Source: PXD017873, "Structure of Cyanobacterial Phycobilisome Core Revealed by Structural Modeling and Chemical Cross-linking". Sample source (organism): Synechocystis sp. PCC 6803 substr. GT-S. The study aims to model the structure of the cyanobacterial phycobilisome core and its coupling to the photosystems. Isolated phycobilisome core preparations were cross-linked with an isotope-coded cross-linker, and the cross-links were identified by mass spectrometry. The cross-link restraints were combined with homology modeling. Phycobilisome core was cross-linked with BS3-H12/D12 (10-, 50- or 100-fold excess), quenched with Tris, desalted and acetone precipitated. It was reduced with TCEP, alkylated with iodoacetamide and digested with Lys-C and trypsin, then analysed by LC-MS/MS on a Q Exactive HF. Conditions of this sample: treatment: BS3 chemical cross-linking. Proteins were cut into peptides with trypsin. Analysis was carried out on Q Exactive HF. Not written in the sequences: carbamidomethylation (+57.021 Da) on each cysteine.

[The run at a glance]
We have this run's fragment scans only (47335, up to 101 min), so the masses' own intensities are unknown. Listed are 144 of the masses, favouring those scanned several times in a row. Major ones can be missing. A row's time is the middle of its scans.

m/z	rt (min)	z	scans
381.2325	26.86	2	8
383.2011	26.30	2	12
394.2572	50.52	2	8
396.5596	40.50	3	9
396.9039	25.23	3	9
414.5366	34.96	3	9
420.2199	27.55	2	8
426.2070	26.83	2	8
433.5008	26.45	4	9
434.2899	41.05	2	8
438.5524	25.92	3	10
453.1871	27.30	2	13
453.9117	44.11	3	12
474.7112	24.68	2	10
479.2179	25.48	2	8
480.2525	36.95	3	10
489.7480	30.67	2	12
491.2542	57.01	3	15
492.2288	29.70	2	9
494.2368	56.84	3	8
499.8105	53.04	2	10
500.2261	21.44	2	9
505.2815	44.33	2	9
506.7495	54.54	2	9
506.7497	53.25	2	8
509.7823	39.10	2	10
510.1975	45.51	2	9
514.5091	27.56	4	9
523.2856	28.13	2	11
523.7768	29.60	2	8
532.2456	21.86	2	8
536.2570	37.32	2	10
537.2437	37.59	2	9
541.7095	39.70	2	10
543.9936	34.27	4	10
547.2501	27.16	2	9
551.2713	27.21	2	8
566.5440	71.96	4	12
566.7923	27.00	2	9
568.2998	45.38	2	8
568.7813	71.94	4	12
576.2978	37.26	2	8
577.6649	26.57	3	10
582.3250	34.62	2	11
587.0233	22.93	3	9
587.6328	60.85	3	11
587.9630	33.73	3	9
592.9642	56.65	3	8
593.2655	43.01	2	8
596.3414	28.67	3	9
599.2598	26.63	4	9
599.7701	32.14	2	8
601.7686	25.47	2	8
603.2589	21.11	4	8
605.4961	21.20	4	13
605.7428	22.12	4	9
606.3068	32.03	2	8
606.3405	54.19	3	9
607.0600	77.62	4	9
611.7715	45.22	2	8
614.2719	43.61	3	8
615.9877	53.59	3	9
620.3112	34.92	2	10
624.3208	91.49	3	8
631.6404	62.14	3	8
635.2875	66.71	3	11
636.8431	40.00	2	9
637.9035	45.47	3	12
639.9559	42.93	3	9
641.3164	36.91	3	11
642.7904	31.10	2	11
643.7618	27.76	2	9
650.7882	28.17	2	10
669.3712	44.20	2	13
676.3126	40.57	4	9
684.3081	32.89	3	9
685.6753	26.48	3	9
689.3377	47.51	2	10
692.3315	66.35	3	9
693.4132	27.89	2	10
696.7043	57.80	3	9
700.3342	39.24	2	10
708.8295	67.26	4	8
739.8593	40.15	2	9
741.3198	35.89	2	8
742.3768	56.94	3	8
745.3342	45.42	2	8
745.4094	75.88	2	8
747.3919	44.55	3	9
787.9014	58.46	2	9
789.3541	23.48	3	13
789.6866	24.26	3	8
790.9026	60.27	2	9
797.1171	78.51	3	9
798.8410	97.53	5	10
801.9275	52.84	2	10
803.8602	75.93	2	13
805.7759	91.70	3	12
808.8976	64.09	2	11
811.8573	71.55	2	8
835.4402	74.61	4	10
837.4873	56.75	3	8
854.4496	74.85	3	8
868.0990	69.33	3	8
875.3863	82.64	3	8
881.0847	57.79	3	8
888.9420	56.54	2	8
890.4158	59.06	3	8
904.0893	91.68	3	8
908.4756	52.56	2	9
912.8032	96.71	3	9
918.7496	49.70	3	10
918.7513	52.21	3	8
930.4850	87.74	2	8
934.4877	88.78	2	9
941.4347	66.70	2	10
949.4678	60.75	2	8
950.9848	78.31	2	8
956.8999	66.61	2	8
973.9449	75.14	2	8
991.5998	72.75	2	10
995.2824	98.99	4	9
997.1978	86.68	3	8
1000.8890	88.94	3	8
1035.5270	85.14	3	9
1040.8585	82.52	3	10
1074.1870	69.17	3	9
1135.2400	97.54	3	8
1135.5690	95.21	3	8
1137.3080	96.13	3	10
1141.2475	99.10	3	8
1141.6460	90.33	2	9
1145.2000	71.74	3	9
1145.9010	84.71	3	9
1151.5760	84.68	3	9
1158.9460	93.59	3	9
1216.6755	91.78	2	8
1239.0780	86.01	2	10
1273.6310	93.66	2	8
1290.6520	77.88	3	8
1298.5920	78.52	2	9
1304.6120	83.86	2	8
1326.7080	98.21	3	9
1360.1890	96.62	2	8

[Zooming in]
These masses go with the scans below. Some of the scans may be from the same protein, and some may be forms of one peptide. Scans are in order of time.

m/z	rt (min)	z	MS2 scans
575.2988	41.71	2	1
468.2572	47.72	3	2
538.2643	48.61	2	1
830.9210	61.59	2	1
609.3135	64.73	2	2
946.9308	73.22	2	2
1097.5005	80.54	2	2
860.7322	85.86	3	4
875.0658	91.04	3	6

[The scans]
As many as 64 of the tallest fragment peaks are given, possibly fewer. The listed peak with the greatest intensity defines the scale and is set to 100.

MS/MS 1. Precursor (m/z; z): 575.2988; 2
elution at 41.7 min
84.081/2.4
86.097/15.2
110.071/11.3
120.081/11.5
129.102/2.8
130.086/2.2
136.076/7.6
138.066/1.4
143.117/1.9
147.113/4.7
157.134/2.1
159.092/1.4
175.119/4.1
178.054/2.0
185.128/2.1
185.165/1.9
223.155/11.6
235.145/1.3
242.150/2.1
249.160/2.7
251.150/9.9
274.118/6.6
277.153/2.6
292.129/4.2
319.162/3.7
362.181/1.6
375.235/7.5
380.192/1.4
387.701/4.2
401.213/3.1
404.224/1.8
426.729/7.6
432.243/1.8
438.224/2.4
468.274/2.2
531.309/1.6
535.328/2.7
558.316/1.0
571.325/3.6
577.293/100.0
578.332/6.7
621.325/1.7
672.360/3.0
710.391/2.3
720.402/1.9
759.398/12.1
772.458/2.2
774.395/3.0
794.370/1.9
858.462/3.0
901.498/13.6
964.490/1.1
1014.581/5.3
Interpretation: GSFVSTGLPER (0.99)
Source protein: Slr2018 protein (slr2018, P73238)
Explained peaks: 175.119 y1, 401.213 y3, 571.325 y5, 672.360 y6, 759.398 y7, 858.462 y8, 292.129 b3, 277.153 y5-H2O^2+, 274.118 b3-H2O, 86.097 immonium L/I, 120.081 immonium F

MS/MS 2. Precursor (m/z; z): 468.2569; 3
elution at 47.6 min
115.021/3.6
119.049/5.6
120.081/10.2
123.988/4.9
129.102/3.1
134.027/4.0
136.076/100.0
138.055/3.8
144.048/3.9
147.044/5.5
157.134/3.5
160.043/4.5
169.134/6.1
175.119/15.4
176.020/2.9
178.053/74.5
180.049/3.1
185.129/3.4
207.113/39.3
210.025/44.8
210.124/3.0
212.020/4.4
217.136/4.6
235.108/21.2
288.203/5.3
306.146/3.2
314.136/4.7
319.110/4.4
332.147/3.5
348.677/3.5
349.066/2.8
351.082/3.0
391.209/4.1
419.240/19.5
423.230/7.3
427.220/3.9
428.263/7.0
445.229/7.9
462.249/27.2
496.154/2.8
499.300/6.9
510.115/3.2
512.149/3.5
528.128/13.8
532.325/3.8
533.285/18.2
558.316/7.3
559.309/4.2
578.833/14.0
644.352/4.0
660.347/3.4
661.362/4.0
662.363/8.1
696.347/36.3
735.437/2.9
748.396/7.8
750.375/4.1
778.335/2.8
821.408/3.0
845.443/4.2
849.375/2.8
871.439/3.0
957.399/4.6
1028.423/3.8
Interpretation: GHHLLPSEIPFR (0.99)
Source protein: S-methyl-5'-thioadenosine phosphorylase (mtnP, P0DJF9)
Explained peaks: 175.119 y1, 419.240 y3, 210.124 y3^2+, 532.325 y4, 661.362 y5, 748.396 y6, 845.443 y7, 423.230 y7^2+, 332.147 b3, 445.229 b4, 558.316 b5, 871.439 b8, 314.136 b3-H2O, 427.220 b4-H2O, 462.249 p-H2O^3+, 120.081 immonium F

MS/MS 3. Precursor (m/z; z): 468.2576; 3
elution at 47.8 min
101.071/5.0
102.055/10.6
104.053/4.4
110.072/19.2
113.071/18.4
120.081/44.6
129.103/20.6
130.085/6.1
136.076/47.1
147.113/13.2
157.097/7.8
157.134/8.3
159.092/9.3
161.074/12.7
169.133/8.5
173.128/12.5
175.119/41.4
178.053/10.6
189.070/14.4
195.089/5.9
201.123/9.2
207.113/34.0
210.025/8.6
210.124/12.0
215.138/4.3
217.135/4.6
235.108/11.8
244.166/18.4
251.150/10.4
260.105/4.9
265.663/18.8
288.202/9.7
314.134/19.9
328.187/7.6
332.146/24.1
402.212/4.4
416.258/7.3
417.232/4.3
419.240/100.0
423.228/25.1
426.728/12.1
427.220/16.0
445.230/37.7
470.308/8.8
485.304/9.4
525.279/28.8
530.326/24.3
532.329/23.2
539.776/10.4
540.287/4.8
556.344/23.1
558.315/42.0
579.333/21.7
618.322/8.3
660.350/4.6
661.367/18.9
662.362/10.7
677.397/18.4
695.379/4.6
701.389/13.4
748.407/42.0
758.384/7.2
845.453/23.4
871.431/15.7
The same precursor as scan 2 and at about the same time. The peaks in common include scan 2's y1, y3, y3^2+, y4, y5, y6, y7 and y7^2+.
Interpretation: GHHLLPSEIPFR (0.99)
Source protein: S-methyl-5'-thioadenosine phosphorylase (mtnP, P0DJF9)
Explained peaks: 175.119 y1, 419.240 y3, 210.124 y3^2+, 532.329 y4, 661.367 y5, 748.407 y6, 845.453 y7, 423.228 y7^2+, 195.089 b2, 332.146 b3, 445.230 b4, 558.315 b5, 328.187 b6^2+, 871.431 b8, 402.212 y3-NH3, 314.134 b3-H2O, 427.220 b4-H2O, 417.232 a4, 251.150 HL internal, 102.055 immonium E, 110.072 immonium H, 120.081 immonium F

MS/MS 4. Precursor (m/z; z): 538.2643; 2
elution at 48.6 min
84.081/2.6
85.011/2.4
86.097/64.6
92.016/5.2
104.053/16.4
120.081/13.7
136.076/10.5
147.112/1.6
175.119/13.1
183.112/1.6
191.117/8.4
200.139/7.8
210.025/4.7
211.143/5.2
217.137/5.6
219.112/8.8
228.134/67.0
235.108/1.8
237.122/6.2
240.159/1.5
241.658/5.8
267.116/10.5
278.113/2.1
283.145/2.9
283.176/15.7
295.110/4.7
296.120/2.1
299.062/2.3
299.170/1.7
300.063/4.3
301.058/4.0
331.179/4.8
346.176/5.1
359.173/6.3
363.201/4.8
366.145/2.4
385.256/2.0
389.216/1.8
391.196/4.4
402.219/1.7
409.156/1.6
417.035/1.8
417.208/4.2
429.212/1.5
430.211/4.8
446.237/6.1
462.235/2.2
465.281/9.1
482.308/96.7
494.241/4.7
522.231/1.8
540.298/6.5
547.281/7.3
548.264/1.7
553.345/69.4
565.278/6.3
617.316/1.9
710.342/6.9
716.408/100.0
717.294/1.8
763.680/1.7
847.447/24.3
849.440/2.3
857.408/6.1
Interpretation: AFFYTGVDR (0.90)
Source protein: Slr0650 protein (slr0650, Q55730)
Explained peaks: 175.119 y1, 389.216 y3, 446.237 y4, 547.281 y5, 710.342 y6, 857.408 y7, 429.212 y7^2+, 219.112 b2, 494.241 y8-NH3^2+, 191.117 a2, 120.081 immonium F, 136.076 immonium Y

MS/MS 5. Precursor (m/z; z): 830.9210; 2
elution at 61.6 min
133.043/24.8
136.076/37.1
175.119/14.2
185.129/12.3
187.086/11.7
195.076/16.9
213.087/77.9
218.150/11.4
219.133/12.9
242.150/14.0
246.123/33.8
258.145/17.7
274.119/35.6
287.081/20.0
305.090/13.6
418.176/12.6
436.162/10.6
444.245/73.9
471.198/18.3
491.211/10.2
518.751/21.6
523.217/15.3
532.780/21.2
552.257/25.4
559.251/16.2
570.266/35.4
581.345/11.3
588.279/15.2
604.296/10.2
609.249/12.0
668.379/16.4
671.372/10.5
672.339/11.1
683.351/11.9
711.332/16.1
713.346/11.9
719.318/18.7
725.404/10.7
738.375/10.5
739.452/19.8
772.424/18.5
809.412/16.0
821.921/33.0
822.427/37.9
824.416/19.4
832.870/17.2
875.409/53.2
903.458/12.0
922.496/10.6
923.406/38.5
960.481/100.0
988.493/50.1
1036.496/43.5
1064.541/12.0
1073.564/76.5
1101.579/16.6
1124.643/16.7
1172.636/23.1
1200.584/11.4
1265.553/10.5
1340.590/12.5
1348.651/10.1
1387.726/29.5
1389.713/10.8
Interpretation: SWGGTVIGMTNLPEAK (0.99)
Source protein: S-methyl-5'-thioadenosine phosphorylase (mtnP, P0DJF9)
Explained peaks: 218.150 y2, 444.245 y4, 671.372 y6, 772.424 y7, 903.458 y8, 960.481 y9, 1073.564 y10, 1172.636 y11, 1387.726 y14, 274.119 b2, 588.279 b6, 471.198 b5-H2O, 570.266 b6-H2O, 683.351 b7-H2O, 246.123 a2, 821.921 p-H2O^2+, 258.145 GTV internal, 822.427 p-H2O^2+ M+1

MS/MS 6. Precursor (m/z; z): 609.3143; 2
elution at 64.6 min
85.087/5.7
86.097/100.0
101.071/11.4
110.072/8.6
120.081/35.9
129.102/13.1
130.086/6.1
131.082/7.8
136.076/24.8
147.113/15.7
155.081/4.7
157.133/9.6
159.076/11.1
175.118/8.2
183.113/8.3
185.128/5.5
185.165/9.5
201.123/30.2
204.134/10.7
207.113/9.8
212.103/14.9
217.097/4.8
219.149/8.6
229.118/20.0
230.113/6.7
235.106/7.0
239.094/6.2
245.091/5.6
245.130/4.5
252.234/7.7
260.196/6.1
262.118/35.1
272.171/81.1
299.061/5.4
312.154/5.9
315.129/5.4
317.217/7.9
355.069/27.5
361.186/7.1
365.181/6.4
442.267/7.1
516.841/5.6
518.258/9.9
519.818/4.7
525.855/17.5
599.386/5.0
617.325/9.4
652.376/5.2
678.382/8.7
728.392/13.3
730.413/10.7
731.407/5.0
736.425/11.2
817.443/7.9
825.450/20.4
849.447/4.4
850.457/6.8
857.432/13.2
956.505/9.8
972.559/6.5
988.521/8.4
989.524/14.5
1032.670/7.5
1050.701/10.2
Interpretation: ASAYFDFVIGK (0.99)
Source protein: Allophycocyanin alpha chain (apcA, Q01951)
Explained peaks: 147.113 y1, 204.134 y2, 317.217 y3, 678.382 y6, 825.450 y7, 988.521 y8, 159.076 b2, 230.113 b3, 129.102 y1-H2O, 130.086 y1-NH3, 212.103 b3-H2O, 131.082 a2, 86.097 immonium L/I, 120.081 immonium F, 136.076 immonium Y

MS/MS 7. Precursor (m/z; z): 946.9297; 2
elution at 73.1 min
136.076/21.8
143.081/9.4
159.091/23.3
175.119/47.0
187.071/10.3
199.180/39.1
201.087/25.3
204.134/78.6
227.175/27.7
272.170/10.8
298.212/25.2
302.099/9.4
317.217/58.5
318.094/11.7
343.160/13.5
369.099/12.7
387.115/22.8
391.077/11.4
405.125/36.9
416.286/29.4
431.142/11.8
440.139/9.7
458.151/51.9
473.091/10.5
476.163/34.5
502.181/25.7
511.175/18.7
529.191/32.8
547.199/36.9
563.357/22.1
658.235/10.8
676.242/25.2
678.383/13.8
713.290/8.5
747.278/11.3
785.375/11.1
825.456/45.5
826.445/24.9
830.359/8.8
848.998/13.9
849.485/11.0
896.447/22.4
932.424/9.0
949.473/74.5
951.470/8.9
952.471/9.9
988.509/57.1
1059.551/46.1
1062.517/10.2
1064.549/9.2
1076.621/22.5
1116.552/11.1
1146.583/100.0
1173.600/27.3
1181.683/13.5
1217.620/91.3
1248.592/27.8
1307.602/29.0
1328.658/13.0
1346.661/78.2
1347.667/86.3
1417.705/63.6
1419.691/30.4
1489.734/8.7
Against scan 6, the neutral mass is about 675.23 Da heavier. The peaks in common include scan 6's y2, y3, y6, y7 and y8.
Interpretation: SSDDAAEASAYFDFVIGK (0.99)
Source protein: Allophycocyanin alpha chain (apcA, Q01951)
Explained peaks: 204.134 y2, 317.217 y3, 416.286 y4, 563.357 y5, 678.383 y6, 825.456 y7, 988.509 y8, 1059.551 y9, 1146.583 y10, 1217.620 y11, 1346.661 y12, 1417.705 y13, 405.125 b4, 476.163 b5, 547.199 b6, 676.242 b7, 747.278 b8, 1328.658 y12-H2O, 387.115 b4-H2O, 458.151 b5-H2O, 529.191 b6-H2O, 658.235 b7-H2O, 143.081 AA internal, 187.071 DA internal, 201.087 AE internal, 302.099 DDA internal, 318.094 SDD internal, 343.160 AAEA internal, 136.076 immonium Y, 1347.667 y12 M+1

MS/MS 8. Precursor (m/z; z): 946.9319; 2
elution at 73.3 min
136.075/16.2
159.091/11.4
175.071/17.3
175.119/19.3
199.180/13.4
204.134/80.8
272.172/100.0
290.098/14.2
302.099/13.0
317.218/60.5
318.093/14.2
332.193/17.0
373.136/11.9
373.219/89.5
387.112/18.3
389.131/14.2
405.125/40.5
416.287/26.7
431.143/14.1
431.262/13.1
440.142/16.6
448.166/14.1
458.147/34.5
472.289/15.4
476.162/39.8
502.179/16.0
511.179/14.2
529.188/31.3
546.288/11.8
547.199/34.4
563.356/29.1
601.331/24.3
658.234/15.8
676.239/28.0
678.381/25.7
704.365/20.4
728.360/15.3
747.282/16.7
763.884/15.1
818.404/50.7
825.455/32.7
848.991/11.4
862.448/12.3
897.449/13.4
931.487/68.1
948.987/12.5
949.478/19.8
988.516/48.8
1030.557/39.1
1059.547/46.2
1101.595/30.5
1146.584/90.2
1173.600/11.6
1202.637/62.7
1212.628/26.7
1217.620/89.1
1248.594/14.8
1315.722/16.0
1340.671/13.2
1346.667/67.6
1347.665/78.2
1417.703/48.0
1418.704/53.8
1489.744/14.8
The same precursor as scan 7 and at about the same time. The peaks in common include scan 7's y6, y7, y8, y9, y10, y11, y12 and y13.
Interpretation: SSDDAAEASAYFDFVIGK (0.99)
Source protein: Allophycocyanin alpha chain (apcA, Q01951)
Explained peaks: 204.134 y2, 317.218 y3, 416.287 y4, 563.356 y5, 678.381 y6, 825.455 y7, 988.516 y8, 1059.547 y9, 1146.584 y10, 1217.620 y11, 1346.667 y12, 1417.703 y13, 175.071 b2, 290.098 b3, 405.125 b4, 476.162 b5, 547.199 b6, 676.239 b7, 747.282 b8, 387.112 b4-H2O, 458.147 b5-H2O, 529.188 b6-H2O, 658.234 b7-H2O, 448.166 a5, 302.099 DDA internal, 318.093 SDD internal, 373.136 DDAA internal, 389.131 SDDA internal, 136.075 immonium Y, 1347.665 y12 M+1, 1418.704 y13 M+1

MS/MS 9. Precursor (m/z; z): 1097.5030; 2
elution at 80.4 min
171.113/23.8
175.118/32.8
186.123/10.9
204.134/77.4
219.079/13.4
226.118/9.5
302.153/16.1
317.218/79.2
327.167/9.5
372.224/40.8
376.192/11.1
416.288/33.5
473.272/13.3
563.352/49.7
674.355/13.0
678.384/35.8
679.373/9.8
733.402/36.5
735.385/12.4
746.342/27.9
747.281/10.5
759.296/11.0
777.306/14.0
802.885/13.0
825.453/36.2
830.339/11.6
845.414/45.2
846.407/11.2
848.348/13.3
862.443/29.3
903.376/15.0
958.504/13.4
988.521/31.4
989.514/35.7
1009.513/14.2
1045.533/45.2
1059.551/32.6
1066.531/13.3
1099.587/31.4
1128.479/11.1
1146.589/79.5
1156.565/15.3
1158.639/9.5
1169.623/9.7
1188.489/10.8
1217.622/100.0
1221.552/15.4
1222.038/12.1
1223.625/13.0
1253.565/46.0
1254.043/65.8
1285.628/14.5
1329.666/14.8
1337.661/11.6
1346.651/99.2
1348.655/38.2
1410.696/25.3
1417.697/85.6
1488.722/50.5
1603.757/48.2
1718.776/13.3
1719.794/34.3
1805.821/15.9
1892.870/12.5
Compared with scan 8, this peptide measures about 301.14 Da heavier. Recurring here: that scan's y6, y7, y8, y9, y10, y11, y12 and y13. Shifted by that mass: that scan's b5 to 777.306 (b8 here), b6 to 848.348 (b9 here).
Interpretation: GLMSSDDAAEASAYFDFVIGK (0.99)
Source protein: Allophycocyanin alpha chain (apcA, Q01951)
Explained peaks: 204.134 y2, 317.218 y3, 416.288 y4, 563.352 y5, 678.384 y6, 825.453 y7, 988.521 y8, 1059.551 y9, 1146.589 y10, 1217.622 y11, 1346.651 y12, 1417.697 y13, 1488.722 y14, 1603.757 y15, 1718.776 y16, 1805.821 y17, 1892.870 y18, 171.113 b2, 302.153 b3, 777.306 b8, 848.348 b9, 186.123 y2-H2O, 759.296 b8-H2O, 830.339 b9-H2O, 1188.489 b13-H2O, 219.079 MS internal

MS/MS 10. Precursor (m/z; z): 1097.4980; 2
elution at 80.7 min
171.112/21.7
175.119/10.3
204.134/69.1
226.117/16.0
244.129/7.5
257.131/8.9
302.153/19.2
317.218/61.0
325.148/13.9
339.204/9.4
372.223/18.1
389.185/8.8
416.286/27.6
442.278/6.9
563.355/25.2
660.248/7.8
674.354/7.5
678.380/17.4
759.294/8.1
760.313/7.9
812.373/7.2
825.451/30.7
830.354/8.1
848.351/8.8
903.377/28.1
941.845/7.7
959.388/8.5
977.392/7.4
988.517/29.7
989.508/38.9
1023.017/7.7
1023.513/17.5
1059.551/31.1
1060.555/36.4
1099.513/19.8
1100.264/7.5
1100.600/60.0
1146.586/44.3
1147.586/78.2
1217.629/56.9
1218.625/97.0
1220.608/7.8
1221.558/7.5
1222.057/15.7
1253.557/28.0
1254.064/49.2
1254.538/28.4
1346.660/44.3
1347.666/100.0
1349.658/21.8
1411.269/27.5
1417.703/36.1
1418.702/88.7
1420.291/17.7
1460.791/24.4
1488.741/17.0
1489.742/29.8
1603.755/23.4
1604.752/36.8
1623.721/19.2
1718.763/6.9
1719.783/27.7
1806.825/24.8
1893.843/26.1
The same precursor as scan 9 and at about the same time. Recurring here: that scan's y8, y9, y10, y11, y12, y13, y14 and y15.
Interpretation: GLMSSDDAAEASAYFDFVIGK (0.90)
Source protein: Allophycocyanin alpha chain (apcA, Q01951)
Explained peaks: 204.134 y2, 317.218 y3, 416.286 y4, 563.355 y5, 678.380 y6, 825.451 y7, 988.517 y8, 1059.551 y9, 1146.586 y10, 1217.629 y11, 1346.660 y12, 1417.703 y13, 1488.741 y14, 1603.755 y15, 171.112 b2, 302.153 b3, 389.185 b4, 848.351 b9, 977.392 b10, 759.294 b8-H2O, 959.388 b10-H2O, 1060.555 y9 M+1, 1489.742 y14 M+1, 1604.752 y15 M+1

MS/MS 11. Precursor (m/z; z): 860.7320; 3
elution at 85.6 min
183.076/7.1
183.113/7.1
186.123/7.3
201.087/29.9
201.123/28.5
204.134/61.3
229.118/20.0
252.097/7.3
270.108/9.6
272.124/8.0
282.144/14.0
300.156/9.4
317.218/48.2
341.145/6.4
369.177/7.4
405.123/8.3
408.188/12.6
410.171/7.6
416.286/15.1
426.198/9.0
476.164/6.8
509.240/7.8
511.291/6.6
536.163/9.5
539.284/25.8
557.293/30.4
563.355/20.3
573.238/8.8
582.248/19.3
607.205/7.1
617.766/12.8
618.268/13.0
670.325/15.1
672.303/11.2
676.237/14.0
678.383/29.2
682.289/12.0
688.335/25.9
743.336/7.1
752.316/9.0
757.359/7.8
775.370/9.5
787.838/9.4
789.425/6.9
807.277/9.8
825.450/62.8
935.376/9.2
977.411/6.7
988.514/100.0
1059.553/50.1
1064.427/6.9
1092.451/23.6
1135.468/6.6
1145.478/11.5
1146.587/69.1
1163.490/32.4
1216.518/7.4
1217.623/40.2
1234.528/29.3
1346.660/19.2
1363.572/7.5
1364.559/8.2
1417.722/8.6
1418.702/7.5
Against scan 9, this peptide measures about 386.18 Da heavier. Recurring here: scan 9's y5, y6, y7, y8, y9, y10, y11 and y12. Shifted by that mass: scan 9's b2 to 557.293 (b6 here), b3 to 688.335 (b7 here), b8 to 1163.490 (b12 here), b9 to 1234.528 (b13 here).
Interpretation: EVASGLMSSDDAAEASAYFDFVIGK (0.99)
Source protein: Allophycocyanin alpha chain (apcA, Q01951)
Explained peaks: 204.134 y2, 317.218 y3, 416.286 y4, 563.355 y5, 678.383 y6, 825.450 y7, 988.514 y8, 1059.553 y9, 1146.587 y10, 1217.623 y11, 1346.660 y12, 229.118 b2, 300.156 b3, 557.293 b6, 688.335 b7, 775.370 b8, 1092.451 b11, 1163.490 b12, 1234.528 b13, 1363.572 b14, 186.123 y2-H2O, 282.144 b3-H2O, 369.177 b4-H2O, 426.198 b5-H2O, 539.284 b6-H2O, 670.325 b7-H2O, 757.359 b8-H2O, 1145.478 b12-H2O, 1216.518 b13-H2O, 201.123 a2, 183.076 AE-H2O internal, 201.087 AE internal, 272.124 AAE internal, 405.123 SSDD internal, 410.171 FDF internal, 509.240 FDFV internal, 573.238 YFDF internal

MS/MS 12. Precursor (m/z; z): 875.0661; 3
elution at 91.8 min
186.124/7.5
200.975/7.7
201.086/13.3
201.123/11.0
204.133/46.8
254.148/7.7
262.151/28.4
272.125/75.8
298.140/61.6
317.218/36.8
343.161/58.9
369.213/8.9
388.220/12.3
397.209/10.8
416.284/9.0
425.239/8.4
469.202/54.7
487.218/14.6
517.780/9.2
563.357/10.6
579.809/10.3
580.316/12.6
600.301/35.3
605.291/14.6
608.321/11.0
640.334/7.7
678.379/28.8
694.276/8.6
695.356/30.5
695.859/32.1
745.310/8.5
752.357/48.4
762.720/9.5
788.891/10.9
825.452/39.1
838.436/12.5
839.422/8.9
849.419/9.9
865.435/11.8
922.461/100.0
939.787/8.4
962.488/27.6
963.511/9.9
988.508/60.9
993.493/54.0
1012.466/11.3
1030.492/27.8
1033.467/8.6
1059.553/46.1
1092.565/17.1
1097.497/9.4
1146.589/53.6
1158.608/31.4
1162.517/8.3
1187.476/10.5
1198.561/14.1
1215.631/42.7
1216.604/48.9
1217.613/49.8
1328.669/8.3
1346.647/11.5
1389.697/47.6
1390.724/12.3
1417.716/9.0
Relative to scan 11, this peptide measures about 43.00 Da heavier. Shared peaks include that scan's y5, y6, y7, y8, y9, y10, y11 and y12. Moved by the same mass: that scan's b2 to 272.125, b3 to 343.161, b6 to 600.301.
Interpretation: [+43.0058]-EVASGLMSSDDAAEASAYFDFVIGK (0.90)
Source protein: Allophycocyanin alpha chain (apcA, Q01951)
Explained peaks: 204.133 y2, 317.218 y3, 416.284 y4, 563.357 y5, 678.379 y6, 825.452 y7, 988.508 y8, 1059.553 y9, 1146.589 y10, 1217.613 y11, 1346.647 y12, 1417.716 y13, 1012.466 y19^2+, 1097.497 y21^2+, 272.125 b2, 343.161 b3, 487.218 b5, 600.301 b6, 186.124 y2-H2O, 1328.669 y12-H2O, 469.202 b5-H2O, 201.086 AE internal

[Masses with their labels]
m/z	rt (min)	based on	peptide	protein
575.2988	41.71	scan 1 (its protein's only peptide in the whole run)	GSFVSTGLPER	Slr2018 protein (P73238) (rests on one peptide)
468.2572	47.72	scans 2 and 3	GHHLLPSEIPFR	mtnP
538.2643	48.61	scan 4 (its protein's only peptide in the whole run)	AFFYTGVDR	Slr0650 protein (Q55730) (rests on one peptide)
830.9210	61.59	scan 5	SWGGTVIGMTNLPEAK	mtnP
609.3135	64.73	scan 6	ASAYFDFVIGK	apcA
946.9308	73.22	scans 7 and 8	SSDDAAEASAYFDFVIGK	apcA
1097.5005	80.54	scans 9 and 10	GLMSSDDAAEASAYFDFVIGK	apcA
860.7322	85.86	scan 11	EVASGLMSSDDAAEASAYFDFVIGK	apcA
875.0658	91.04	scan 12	[+43.0058]-EVASGLMSSDDAAEASAYFDFVIGK	apcA

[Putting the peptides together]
- Scans 2, 3 and 5: 2 peptides of S-methyl-5'-thioadenosine phosphorylase (mtnP, P0DJF9). These scans cover residues 90-101 and 212-227 of its 326 residues.
- Scans 6, 7, 8, 9, 10, 11 and 12: 4 peptides of Allophycocyanin alpha chain (apcA, Q01951). These scans cover residues 135-159 of its 161 residues.